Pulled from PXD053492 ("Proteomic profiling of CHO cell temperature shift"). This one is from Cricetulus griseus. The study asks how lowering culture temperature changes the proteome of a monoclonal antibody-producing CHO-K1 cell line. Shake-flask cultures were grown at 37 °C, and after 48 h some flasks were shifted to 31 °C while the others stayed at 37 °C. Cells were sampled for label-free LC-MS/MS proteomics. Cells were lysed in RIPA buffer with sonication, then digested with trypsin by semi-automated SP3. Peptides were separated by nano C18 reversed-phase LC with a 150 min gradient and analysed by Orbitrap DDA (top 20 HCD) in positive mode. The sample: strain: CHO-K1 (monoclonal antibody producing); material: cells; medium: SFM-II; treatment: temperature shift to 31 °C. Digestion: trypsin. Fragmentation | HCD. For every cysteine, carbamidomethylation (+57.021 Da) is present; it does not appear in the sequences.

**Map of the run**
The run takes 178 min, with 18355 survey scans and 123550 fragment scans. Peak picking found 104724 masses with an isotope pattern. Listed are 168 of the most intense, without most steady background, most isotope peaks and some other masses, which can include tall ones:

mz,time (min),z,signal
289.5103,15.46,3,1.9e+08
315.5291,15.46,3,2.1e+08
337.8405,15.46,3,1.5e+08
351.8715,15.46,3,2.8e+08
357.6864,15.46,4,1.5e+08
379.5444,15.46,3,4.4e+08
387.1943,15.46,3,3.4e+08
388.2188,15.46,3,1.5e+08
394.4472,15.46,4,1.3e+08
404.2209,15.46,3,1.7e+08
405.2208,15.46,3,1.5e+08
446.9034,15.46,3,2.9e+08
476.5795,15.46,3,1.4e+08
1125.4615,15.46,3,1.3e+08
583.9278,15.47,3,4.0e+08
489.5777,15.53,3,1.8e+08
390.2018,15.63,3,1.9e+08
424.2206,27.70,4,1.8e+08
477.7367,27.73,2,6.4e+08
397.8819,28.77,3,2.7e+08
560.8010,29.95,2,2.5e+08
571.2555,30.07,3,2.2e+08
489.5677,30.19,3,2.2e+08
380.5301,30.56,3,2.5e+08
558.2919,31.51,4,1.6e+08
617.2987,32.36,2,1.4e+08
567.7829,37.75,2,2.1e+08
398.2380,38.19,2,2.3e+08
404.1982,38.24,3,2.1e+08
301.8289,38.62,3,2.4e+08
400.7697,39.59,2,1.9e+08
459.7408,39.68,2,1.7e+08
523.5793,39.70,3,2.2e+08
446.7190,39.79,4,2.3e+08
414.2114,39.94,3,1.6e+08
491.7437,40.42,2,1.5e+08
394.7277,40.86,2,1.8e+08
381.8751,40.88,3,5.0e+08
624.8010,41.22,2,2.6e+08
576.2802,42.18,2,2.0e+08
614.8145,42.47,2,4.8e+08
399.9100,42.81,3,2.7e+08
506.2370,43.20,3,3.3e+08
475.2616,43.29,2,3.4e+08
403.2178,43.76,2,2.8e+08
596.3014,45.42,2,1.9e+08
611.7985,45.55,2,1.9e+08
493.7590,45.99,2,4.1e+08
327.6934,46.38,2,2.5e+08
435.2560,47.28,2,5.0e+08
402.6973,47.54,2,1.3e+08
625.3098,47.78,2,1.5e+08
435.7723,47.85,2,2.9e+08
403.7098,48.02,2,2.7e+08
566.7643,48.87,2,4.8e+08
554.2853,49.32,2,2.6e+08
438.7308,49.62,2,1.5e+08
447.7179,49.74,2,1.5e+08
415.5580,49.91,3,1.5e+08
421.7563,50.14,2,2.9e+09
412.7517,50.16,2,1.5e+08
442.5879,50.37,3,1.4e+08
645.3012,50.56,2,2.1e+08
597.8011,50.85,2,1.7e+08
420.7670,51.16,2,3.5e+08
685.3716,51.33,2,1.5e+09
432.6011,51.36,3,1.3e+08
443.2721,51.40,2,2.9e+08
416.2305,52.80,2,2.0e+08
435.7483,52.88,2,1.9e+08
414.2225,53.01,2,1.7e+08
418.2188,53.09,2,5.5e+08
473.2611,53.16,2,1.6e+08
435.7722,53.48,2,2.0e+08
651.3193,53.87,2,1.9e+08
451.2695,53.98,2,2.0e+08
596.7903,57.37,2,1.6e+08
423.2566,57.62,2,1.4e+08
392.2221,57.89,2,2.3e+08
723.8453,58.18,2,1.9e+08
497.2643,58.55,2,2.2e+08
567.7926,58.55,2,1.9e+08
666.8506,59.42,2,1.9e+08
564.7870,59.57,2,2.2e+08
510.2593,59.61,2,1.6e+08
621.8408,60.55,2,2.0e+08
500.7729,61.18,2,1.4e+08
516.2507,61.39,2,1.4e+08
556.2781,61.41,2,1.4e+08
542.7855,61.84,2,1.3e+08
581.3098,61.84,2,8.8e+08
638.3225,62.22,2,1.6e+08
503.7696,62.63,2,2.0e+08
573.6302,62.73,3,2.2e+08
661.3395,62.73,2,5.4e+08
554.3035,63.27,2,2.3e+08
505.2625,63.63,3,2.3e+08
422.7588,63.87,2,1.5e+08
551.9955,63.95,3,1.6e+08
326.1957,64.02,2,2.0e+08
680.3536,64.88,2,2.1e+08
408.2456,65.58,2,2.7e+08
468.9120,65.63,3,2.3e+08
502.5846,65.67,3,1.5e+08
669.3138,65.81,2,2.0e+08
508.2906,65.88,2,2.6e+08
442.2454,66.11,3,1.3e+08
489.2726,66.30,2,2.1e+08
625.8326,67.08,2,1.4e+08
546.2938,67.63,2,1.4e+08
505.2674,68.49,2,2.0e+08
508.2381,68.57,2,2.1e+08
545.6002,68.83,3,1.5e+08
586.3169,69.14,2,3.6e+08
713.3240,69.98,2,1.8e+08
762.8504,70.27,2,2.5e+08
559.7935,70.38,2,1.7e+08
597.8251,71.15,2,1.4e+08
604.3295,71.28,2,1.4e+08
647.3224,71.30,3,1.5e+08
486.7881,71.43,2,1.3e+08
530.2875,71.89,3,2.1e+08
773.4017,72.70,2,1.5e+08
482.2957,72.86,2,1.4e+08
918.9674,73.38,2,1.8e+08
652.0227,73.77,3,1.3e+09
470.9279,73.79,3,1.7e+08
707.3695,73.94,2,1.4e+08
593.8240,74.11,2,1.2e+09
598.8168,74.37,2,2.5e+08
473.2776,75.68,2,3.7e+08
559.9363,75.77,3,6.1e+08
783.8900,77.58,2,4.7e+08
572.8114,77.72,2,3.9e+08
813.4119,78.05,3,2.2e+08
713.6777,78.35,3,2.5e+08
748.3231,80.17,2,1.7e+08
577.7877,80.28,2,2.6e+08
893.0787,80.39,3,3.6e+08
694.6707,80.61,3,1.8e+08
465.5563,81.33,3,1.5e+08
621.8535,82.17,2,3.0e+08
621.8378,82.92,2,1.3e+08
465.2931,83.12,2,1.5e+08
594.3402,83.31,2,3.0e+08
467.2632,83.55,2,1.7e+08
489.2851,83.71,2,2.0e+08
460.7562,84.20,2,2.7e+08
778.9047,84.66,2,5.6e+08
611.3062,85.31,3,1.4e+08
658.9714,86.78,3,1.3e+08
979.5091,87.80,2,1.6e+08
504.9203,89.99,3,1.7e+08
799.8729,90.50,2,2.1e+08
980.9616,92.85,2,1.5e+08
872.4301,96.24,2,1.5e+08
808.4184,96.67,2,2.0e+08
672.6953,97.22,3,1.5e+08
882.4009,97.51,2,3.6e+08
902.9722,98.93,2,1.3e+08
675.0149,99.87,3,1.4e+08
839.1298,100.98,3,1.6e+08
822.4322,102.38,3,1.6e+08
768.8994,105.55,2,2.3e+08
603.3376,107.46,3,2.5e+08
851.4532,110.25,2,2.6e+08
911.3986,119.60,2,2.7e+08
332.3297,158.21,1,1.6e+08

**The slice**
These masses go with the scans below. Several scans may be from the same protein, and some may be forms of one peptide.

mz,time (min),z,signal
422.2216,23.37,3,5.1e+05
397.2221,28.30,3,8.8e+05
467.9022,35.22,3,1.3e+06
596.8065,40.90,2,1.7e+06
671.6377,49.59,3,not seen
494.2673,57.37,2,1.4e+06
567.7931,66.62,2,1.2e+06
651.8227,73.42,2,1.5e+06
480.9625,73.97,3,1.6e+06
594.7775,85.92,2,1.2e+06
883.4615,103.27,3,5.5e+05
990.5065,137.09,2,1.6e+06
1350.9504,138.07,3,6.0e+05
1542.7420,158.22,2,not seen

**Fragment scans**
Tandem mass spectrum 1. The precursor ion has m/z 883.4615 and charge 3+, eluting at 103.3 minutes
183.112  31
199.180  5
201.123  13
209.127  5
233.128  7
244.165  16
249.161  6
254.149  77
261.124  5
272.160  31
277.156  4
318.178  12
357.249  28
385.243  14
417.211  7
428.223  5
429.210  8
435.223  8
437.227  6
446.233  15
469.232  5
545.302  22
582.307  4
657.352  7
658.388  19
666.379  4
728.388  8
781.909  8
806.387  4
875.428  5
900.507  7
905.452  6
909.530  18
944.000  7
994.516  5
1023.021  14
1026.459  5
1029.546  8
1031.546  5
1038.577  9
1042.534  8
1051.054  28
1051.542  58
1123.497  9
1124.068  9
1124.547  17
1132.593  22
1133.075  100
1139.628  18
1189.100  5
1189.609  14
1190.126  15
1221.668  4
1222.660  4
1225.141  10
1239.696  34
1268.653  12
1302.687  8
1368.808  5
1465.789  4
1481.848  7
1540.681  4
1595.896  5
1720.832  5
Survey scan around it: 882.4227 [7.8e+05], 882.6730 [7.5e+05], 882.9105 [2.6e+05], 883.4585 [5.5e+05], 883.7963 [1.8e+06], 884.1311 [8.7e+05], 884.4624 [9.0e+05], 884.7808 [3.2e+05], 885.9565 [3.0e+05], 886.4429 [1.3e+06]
What each peak is: 318.178: y3+ +NGK; 446.233: y4+ +Q; 545.302: y5+ +V; 658.388: y6+ +I; 900.507: y8+ +EI; 1029.546: y9+ +E; 1239.696: y11+ +PI; 1481.848: y13+ +NK; 1051.054: y19++; 1132.593: y20++ +Y; 1189.100: y21++ +I; 201.123: b2+ +LS; 272.160: b3+ +A; 385.243: b4+ +I; 428.223: y4-H2O+; 429.210: y4-NH3+; 1221.668: y11-H2O+; 1222.660: y11-NH3+; 1042.534: y19-NH3++; 1124.068: y20-NH3++; 183.112: b2-H2O+; 254.149: b3-H2O+; 244.165: a3+; 357.249: a4+; 249.161: internal IY-CO; 277.156: internal IY; 435.223: internal SAIY; 469.232: internal PIEE; 1189.609: y21++ M+1
Putative peptide: LSAIYGGTCMLNKPIEEIIVQNGK
Confidence in the match: 99%
Source protein: a variant or close relative of Rab GDP dissociation inhibitor (Gdi2, G3GR73)

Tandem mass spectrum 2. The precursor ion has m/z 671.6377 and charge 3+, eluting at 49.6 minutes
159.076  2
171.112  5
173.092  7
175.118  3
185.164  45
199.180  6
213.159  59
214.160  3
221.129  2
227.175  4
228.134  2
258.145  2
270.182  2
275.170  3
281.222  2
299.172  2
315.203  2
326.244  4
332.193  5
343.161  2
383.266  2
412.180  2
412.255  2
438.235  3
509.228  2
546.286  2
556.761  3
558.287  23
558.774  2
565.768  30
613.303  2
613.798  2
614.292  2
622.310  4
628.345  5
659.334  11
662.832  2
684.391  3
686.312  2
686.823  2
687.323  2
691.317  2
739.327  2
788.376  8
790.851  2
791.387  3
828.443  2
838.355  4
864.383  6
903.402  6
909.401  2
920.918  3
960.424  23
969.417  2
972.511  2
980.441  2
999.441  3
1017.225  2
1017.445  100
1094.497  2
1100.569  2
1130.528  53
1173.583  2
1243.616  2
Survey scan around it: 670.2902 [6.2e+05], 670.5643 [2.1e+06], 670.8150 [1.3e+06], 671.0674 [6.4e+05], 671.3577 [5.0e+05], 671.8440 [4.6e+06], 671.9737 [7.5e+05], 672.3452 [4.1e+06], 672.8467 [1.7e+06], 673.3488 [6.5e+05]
What each peak is: 838.355: y7+; 909.401: y8+ +A; 980.441: y9+ +A; 1094.497: y10+ +N; 790.851: y14++; 864.383: y15++ +F; 920.918: y16++ +L; 173.092: b2+ +TA
Putative peptide: TALFENDKNAATENESMK
Confidence in the match: 90%
Source protein: Leucine zipper protein 1 (Luzp1, A0A3L7I8J7)
Looks chimeric with: VLIGGDETPEGQK (2+), giving 213.159: b2+; 275.170: y2+; 326.244: b3+; 332.193: y3+; 383.266: b4+; 558.287: y5+; 659.334: y6+; 788.376: y7+; 903.402: y8+; 960.424: y9+; 1017.445: y10+; 1130.528: y11+; 1243.616: y12+

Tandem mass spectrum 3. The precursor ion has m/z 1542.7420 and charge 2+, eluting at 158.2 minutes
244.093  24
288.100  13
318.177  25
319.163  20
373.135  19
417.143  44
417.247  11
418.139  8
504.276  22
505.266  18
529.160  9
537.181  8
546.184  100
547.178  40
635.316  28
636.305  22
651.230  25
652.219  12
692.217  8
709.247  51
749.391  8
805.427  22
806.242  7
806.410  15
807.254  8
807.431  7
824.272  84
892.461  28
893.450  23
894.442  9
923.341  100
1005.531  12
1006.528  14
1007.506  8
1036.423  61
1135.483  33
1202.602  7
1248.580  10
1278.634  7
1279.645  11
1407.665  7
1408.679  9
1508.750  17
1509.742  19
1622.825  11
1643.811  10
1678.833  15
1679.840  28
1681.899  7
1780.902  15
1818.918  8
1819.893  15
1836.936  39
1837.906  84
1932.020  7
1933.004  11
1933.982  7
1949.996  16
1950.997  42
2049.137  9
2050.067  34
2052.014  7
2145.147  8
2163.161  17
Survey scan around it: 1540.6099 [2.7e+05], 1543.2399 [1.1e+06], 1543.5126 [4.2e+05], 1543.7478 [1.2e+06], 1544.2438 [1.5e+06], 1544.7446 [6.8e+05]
What each peak is: 318.177: y3+ +NGK; 417.247: y4+ +V; 504.276: y5+ +S; 635.316: y6+ +M; 805.427: y8+ +GI; 892.461: y9+ +S; 1005.531: y10+ +L; 1278.634: y12+ +CI; 1508.750: y14+ +TE; 1678.833: y16+ +GL; 1836.936: y18+ +GT; 1949.996: y19+ +L; 288.100: b2+ +(ac)-MN; 417.143: b3+ +E; 546.184: b4+ +E; 709.247: b5+ +Y; 824.272: b6+ +D; 923.341: b7+ +V; 1036.423: b8+ +I; 1135.483: b9+ +V; 1248.580: b10+ +L; 1818.918: y18-H2O+; 1819.893: y18-NH3+; 2145.147: y21-NH3+; 529.160: b4-NH3+; 692.217: b5-NH3+; 807.254: b6-NH3+; 244.093: internal NE; 373.135: internal NEE; 537.181: internal EEYD; 1006.528: y10+ M+1; 1509.742: y14+ M+1; 1679.840: y16+ M+1
Putative peptide: (ac)-MNEEYDVIVLGTGLTECILSGIMSVNGK
Confidence in the match: 99%
Source protein: Rab GDP dissociation inhibitor (Gdi2, G3GR73)

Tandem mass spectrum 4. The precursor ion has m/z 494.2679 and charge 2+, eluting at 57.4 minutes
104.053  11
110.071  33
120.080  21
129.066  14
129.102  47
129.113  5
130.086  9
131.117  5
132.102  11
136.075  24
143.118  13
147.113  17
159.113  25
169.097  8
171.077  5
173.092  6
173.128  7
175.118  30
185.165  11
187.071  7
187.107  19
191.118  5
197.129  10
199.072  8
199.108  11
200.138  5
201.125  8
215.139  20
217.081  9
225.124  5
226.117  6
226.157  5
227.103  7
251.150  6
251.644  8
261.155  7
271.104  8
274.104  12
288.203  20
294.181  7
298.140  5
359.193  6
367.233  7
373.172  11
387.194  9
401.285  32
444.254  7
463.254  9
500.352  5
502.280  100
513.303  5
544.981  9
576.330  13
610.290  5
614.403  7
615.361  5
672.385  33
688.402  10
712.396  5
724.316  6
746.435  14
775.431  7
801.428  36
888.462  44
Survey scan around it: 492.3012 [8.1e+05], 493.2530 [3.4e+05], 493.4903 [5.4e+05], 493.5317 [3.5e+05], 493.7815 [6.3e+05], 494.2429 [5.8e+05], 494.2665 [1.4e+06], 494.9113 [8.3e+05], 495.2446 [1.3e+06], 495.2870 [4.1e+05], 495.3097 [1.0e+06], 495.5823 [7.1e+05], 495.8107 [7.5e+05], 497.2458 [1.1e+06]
What each peak is: 175.118: y1+ +R; 502.280: y4+ +PVM; 251.644: y4++; 615.361: y5+ +I; 672.385: y6+ +G; 801.428: y7+ +E; 888.462: y8+ +S; 187.107: b2+ +VS; 373.172: b4+ +EG; 169.097: b2-H2O+; 298.140: b3-H2O+; 159.113: a2+; 274.104: internal SEG; 367.233: internal GIPV; 104.053: M immonium; 129.113: R immonium
Putative peptide: VSEGIPVMR
Confidence in the match: 99%
Source protein: CD109 antigen (H671_4g11682, A0A061I994)

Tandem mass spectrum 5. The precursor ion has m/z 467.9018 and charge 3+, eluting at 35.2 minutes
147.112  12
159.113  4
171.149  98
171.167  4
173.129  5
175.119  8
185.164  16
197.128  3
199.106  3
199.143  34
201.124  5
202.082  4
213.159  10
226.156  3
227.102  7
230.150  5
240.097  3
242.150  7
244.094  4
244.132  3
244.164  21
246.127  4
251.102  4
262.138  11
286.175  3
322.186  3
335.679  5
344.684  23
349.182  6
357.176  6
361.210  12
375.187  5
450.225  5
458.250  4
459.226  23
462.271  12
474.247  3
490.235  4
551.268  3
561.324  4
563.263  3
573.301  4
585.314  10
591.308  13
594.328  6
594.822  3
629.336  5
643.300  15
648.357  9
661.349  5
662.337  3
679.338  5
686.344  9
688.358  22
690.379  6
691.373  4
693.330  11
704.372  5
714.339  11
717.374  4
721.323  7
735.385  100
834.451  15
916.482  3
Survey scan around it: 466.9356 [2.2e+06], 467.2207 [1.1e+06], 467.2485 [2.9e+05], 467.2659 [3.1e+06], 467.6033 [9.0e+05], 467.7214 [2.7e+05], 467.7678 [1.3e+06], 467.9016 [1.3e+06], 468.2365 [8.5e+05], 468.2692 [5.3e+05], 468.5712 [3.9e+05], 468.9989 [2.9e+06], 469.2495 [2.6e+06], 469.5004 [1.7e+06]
What each peak is: 175.119: y1+ +R; 349.182: y3+ +SS; 462.271: y4+ +L; 591.308: y5+ +E; 688.358: y6+ +P; 344.684: y6++; 643.300: b7+; 714.339: b8+ +A; 573.301: y5-H2O+; 335.679: y6-H2O++; 686.344: a8+
Putative peptide: KVGDAGDAPELSSR
Confidence in the match: 90%
Source protein: Leucine zipper protein 1 (Luzp1, A0A3L7I8J7)
Looks chimeric with: VVSSSIVDK (2+), giving 147.112: y1+; 199.143: b2+; 262.138: y2+; 286.175: b3+; 361.210: y3+; 561.324: y5+; 648.357: y6+; 735.385: y7+; 834.451: y8+

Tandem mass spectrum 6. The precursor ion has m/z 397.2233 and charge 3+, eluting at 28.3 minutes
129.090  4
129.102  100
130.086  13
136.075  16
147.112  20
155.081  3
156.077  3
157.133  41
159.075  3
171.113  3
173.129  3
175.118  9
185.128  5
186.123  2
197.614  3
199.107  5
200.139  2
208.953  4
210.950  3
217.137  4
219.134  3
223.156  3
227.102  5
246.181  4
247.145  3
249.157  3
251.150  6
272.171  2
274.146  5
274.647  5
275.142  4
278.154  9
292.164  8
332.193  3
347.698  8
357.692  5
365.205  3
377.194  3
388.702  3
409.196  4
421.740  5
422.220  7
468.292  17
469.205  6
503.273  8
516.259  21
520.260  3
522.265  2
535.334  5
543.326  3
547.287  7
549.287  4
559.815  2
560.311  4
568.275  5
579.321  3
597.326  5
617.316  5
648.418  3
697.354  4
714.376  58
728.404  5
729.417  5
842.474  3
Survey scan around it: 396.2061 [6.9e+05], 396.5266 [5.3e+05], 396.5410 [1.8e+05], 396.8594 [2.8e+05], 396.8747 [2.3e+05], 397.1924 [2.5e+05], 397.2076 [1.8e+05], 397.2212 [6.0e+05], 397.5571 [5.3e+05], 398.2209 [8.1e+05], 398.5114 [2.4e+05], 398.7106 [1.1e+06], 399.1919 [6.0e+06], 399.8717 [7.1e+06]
What each peak is: 147.112: y1+ +K; 246.181: y2+ +V; 503.273: y4+ +QE; 617.316: y5+ +N; 714.376: y6+ +P; 357.692: y6++; 842.474: y7+ +K; 421.740: y7++; 559.815: y9++ +LY; 185.128: b2+ +AL; 129.102: y1-H2O+; 130.086: y1-NH3+; 697.354: y6-NH3+; 157.133: a2+; 469.205: internal PNQE; 568.275: internal PNQEV; 136.075: Y immonium
Putative peptide: ALYKPNQEVK
Confidence in the match: 99%
Source protein: CD109 antigen (H671_4g11682, A0A061I994)

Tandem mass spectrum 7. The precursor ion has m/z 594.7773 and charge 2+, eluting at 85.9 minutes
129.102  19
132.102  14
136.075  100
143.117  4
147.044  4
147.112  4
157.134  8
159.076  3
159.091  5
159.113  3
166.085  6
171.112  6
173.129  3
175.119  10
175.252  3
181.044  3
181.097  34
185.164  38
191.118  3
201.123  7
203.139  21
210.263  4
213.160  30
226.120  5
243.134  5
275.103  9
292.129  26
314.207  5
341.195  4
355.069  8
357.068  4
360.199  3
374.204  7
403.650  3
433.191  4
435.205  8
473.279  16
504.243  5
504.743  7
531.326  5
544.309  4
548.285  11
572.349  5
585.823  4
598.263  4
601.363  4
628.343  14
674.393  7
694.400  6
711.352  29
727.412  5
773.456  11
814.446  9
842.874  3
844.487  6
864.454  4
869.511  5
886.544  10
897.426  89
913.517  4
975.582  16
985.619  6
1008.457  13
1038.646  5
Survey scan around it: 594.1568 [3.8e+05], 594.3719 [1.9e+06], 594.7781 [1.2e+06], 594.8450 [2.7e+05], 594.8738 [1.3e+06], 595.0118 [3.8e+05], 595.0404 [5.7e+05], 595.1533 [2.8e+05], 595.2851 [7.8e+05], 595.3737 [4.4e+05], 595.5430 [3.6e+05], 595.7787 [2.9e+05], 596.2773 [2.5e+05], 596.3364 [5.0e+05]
What each peak is: 175.119: y1+ +R; 435.205: y3+ +ME; 548.285: y4+ +L; 711.352: y5+ +Y; 897.426: y6+ +W; 292.129: b2+ +YQ; 1008.457: y7-NH3+; 504.243: y7-H2O++; 275.103: b2-NH3+; 136.075: Y immonium; 159.091: W immonium
Putative peptide: YQWYLMER
Confidence in the match: 99%
Source protein: NADH dehydrogenase [ubiquinone] 1 alpha subcomplex subunit 1 (NDUFA1, Q9WU08)

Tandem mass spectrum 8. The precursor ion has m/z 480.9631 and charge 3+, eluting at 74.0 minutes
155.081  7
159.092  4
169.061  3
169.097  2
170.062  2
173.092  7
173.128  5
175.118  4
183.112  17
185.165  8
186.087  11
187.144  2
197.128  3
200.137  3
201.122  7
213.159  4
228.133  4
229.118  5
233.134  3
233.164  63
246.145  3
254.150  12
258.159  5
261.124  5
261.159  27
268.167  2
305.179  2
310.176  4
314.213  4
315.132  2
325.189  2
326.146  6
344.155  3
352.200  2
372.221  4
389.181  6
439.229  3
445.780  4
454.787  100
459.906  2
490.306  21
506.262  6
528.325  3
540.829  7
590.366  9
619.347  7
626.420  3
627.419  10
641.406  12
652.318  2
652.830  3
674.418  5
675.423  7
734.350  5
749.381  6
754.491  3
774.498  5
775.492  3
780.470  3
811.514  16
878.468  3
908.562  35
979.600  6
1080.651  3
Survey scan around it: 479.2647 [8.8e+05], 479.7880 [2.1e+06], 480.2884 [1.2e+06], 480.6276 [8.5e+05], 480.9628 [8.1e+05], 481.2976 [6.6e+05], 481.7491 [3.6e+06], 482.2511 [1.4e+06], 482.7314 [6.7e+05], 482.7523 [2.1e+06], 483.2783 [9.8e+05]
What each peak is: 372.221: y4+; 528.325: y5+ +R; 641.406: y6+ +I; 754.491: y7+ +I; 811.514: y8+ +G; 908.562: y9+ +P; 454.787: y9++; 979.600: y10+ +A; 490.306: y10++; 1080.651: y11+ +T; 540.829: y11++; 590.366: y12++ +V; 261.159: b2+ +FL; 200.137: y2-H2O+; 201.122: y2-NH3+; 233.164: a2+; 155.081: internal PG; 169.097: internal AP; 173.092: internal TA; 185.165: internal LV-CO; 213.159: internal LV; 268.167: internal PGI
Putative peptide: FLVTAPGIIRPGAK at M+1
Confidence in the match: 99%
Source protein: CD109 antigen (H671_4g11682, A0A061I994)

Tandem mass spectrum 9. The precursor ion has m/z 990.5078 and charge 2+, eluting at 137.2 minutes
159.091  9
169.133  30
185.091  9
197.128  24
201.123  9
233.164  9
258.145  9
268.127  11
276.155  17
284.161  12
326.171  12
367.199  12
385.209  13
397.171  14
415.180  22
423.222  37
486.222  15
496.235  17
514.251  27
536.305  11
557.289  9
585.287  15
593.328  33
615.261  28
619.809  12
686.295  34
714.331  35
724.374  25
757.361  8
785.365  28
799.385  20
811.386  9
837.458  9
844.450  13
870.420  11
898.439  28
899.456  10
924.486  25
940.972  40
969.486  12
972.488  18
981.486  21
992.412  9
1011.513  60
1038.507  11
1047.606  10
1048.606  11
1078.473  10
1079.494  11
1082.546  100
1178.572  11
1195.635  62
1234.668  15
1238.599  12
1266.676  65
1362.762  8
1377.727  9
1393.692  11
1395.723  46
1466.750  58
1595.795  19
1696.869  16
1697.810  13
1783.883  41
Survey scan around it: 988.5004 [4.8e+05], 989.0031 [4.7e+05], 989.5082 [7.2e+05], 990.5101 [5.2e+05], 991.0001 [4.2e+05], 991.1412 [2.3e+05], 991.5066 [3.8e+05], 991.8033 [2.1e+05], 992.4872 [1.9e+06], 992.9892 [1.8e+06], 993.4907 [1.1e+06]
What each peak is: 276.155: y2+ +EK; 423.222: y3+ +F; 536.305: y4+ +L; 593.328: y5+ +G; 724.374: y6+ +M; 837.458: y7+ +L; 924.486: y8+ +S; 1011.513: y9+ +S; 1082.546: y10+ +A; 1195.635: y11+ +L; 1266.676: y12+ +A; 1395.723: y13+ +E; 1466.750: y14+ +A; 1595.795: y15+ +E; 1696.869: y16+ +T; 1783.883: y17+ +S; 940.972: y18++ +P; 197.128: b2+ +VP; 284.161: b3+ +S; 385.209: b4+ +T; 514.251: b5+ +E; 585.287: b6+ +A; 714.331: b7+ +E; 785.365: b8+ +A; 898.439: b9+ +L; 969.486: b10+ +A; 258.145: y2-H2O+; 1377.727: y13-H2O+; 367.199: b4-H2O+; 496.235: b5-H2O+; 1038.507: b11-H2O+; 169.133: a2+; 557.289: a6+; 981.486: parent-H2O++; 185.091: internal PS; 201.123: internal SL; 415.180: internal PSTE; 486.222: internal PSTEA; 615.261: internal PSTEAE
Putative peptide: VPSTEAEALASSLMGLFEK
Confidence in the match: 90%
Source protein: Rab GDP dissociation inhibitor (Gdi2, G3GR73)

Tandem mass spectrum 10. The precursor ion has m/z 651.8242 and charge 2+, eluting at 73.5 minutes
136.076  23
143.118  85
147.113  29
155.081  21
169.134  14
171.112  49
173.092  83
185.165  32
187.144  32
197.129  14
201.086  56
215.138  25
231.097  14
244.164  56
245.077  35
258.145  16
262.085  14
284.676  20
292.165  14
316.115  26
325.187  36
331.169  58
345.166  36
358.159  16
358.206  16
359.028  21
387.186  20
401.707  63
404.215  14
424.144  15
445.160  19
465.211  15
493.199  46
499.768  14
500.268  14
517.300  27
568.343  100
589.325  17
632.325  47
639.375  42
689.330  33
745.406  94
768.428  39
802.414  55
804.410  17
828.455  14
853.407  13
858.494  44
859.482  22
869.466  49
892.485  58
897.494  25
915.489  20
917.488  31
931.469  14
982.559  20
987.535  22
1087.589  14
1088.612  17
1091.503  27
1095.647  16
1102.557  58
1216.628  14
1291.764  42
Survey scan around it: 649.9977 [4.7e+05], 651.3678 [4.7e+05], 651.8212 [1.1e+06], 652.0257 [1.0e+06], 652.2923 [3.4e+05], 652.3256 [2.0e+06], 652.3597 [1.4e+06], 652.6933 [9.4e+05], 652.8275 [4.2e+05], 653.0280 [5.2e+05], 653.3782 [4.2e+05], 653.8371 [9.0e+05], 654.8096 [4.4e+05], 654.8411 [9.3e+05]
What each peak is: 147.113: y1+ +K; 404.215: y3+ +QE; 517.300: y4+ +L; 632.325: y5+ +D; 745.406: y6+ +L; 858.494: y7+ +L; 987.535: y8+ +E; 1102.557: y9+ +D; 201.086: b2+ +AE; 316.115: b3+ +D; 445.160: b4+ +E; 258.145: y2-H2O+; 387.186: y3-NH3+; 500.268: y4-NH3+; 173.092: a2+; 358.159: internal DEL
Putative peptide: AEDELLDLQEK
Confidence in the match: 99%
Source protein: Leucine zipper protein 1 (Luzp1, A0A3L7I8J7)

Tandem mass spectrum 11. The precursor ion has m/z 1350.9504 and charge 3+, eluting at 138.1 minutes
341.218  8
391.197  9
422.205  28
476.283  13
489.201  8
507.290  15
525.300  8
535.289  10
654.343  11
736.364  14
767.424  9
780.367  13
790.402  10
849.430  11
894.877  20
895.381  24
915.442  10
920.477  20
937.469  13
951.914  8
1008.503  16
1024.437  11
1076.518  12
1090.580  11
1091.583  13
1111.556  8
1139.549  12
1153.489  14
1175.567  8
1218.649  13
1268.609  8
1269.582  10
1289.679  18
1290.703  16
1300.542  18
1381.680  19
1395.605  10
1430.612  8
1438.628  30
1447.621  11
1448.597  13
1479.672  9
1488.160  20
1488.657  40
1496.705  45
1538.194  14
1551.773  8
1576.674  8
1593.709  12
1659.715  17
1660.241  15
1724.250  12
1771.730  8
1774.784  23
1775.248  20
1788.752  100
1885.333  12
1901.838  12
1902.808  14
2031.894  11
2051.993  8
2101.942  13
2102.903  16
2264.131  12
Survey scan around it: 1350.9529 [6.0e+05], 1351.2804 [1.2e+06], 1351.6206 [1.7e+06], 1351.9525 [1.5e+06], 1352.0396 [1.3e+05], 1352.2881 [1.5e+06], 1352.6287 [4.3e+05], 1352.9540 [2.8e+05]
What each peak is: 422.205: y4+; 535.289: y5+ +L; 780.367: y7+ +NM; 1024.437: y9+ +ED; 1153.489: y10+ +E; 1300.542: y11+ +F; 1447.621: y12+ +F; 1576.674: y13+ +E; 1788.752: y15+ +PD; 894.877: y15++; 1901.838: y16+ +L; 2101.942: y18+ +AE; 790.402: b7+; 937.469: b8+ +F; 1008.503: b9+ +A; 1139.549: b10+ +M; 1268.609: b11+ +E; 1381.680: b12+ +I; 1496.705: b13+ +D; 1430.612: y12-NH3+; 1771.730: y15-NH3+; 1269.582: y23-NH3++; 1479.672: b13-NH3+; 1111.556: a10+; 489.201: internal MEID; 525.300: internal PSLGVA; 895.381: y15++ M+1
Putative peptide: VKGYDNLFAMEIDPSLGVAELPDEFFEEDNMLSMGK
Confidence in the match: 99%
Source protein: ATPase Asna1 (ASNA1, A0A061IEH0)
Looks chimeric with: GILGYTEDQVVSCNFNSDSHSSTFDAGAGIALNDNFVK (3+), giving 341.218: b4+; 507.290: y4+; 736.364: y6+; 920.477: y8+; 1076.518: b10+; 1090.580: y10+; 1218.649: y12+; 1289.679: y13+; 1551.773: y15+

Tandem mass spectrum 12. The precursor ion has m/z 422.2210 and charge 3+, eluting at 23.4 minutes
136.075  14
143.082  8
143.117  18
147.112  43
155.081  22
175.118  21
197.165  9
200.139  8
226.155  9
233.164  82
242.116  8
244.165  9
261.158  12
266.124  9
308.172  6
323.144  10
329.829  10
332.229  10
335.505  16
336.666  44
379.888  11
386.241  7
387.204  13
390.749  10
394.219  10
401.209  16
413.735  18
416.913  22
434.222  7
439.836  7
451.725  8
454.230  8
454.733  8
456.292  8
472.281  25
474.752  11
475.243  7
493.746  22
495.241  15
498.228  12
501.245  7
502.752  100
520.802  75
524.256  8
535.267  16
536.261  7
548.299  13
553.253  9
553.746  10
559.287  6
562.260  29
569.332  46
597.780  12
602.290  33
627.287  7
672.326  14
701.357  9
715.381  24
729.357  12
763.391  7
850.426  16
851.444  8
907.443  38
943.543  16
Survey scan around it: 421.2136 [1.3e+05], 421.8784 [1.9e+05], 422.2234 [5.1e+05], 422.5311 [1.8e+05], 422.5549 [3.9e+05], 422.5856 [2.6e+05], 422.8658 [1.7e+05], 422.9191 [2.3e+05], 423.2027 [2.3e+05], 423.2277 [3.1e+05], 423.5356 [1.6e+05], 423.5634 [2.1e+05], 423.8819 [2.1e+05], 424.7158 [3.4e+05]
What each peak is: 147.112: y1+ +K; 332.229: y3+ +GK; 548.299: y5+ +SE; 763.391: y7+ +SQ; 850.426: y8+ +S; 907.443: y9+ +G; 454.230: y9++; 502.752: y10++ +P; 335.505: y10+++; 559.287: y11++ +L; 261.158: b2+ +FL; 493.746: y10-H2O++; 233.164: a2+; 454.733: y9++ M+1
Putative peptide: FLPGSSQSEGKK
Confidence in the match: 99%
Source protein: Leucine zipper protein 1 (Luzp1, A0A3L7I8J7)

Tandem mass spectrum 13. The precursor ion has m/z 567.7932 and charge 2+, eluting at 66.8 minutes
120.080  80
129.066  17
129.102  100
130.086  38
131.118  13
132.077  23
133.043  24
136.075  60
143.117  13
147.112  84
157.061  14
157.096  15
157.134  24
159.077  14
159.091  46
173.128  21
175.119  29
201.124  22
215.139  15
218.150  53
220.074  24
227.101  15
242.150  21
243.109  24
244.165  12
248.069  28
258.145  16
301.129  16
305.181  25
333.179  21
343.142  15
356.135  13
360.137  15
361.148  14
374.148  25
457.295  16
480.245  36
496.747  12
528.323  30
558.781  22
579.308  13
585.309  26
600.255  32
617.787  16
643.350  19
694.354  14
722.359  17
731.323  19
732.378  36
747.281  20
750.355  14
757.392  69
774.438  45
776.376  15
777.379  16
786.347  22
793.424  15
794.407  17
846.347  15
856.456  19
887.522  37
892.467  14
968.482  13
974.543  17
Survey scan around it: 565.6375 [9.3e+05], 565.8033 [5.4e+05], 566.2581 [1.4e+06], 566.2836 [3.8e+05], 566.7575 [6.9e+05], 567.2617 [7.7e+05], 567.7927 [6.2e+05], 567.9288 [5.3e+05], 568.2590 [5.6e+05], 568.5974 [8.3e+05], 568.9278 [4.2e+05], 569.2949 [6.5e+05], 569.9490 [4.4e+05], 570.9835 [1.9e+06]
What each peak is: 147.112: y1+ +K; 305.181: y3+ +AS; 774.438: y7+; 887.522: y8+ +I; 974.543: y9+ +S; 248.069: b2+ +CS; 361.148: b3+ +I; 129.102: y1-H2O+; 130.086: y1-NH3+; 343.142: b3-H2O+; 600.255: b5-H2O+; 133.043: a1+; 220.074: a2+; 558.781: parent-H2O++; 258.145: internal VAS
Putative peptide: CSIEQLVASK
Confidence in the match: 98%
Source protein: Baculoviral IAP repeat-containing protein 5 (Birc5, A0A9J7GBQ7)

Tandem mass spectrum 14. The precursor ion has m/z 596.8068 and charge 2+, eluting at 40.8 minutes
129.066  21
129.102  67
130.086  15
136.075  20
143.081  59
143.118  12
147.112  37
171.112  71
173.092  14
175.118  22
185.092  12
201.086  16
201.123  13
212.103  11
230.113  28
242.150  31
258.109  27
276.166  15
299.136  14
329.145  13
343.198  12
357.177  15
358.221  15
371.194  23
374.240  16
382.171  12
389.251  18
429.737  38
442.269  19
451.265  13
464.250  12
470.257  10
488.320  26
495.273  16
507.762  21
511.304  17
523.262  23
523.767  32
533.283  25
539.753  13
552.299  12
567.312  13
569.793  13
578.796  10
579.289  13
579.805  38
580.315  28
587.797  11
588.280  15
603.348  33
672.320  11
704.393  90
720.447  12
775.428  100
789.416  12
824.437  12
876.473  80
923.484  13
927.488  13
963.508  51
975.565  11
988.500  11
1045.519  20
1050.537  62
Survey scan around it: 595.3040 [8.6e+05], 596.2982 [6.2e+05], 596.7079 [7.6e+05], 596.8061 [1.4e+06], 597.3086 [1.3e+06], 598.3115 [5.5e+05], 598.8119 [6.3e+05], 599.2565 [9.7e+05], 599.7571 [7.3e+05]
What each peak is: 175.118: y1+ +R; 276.166: y2+ +T; 389.251: y3+ +I; 488.320: y4+ +V; 603.348: y5+ +D; 704.393: y6+ +T; 775.428: y7+ +A; 876.473: y8+ +T; 963.508: y9+ +S; 1050.537: y10+ +S; 143.081: b2+ +AA; 230.113: b3+ +S; 429.737: y8-H2O++; 212.103: b3-H2O+; 299.136: b4-H2O+; 173.092: internal TA
Putative peptide: AASSTATDVITR
Confidence in the match: 99%
Source protein: CD109 antigen (H671_4g11682, A0A061I994)

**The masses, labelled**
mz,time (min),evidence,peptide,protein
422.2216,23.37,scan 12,FLPGSSQSEGKK,Luzp1
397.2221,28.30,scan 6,ALYKPNQEVK,CD109 antigen (A0A061I994)
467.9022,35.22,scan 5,KVGDAGDAPELSSR,Luzp1
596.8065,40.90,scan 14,AASSTATDVITR,CD109 antigen (A0A061I994)
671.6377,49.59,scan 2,TALFENDKNAATENESMK,Luzp1
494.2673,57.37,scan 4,VSEGIPVMR,CD109 antigen (A0A061I994)
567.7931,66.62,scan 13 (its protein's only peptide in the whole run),CSIEQLVASK,Birc5 (rests on one peptide)
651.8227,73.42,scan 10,AEDELLDLQEK,Luzp1
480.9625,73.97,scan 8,FLVTAPGIIRPGAK at M+1,CD109 antigen (A0A061I994)
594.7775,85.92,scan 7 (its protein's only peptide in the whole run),YQWYLMER,NDUFA1 (rests on one peptide)
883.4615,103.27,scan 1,LSAIYGGTCMLNKPIEEIIVQNGK,a variant or close relative of Gdi2
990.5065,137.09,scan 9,VPSTEAEALASSLMGLFEK,Gdi2
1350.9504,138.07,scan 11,VKGYDNLFAMEIDPSLGVAELPDEFFEEDNMLSMGK,ASNA1
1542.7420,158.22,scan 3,(ac)-MNEEYDVIVLGTGLTECILSGIMSVNGK,Gdi2

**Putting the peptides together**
- Scans 1, 3 and 9: 3 peptides of Rab GDP dissociation inhibitor (Gdi2, G3GR73) or of its close relatives.
- Scans 2, 5, 10 and 12: 4 peptides of Leucine zipper protein 1 (Luzp1, A0A3L7I8J7). These scans cover residues 40-50, 455-466, 700-717 and 973-986 of its 1069 residues.
- Scans 4, 6, 8 and 14: 4 peptides of CD109 antigen (H671_4g11682, A0A061I994). These scans cover residues 31-44, 133-142, 831-842 and 1152-1160 of its 1503 residues.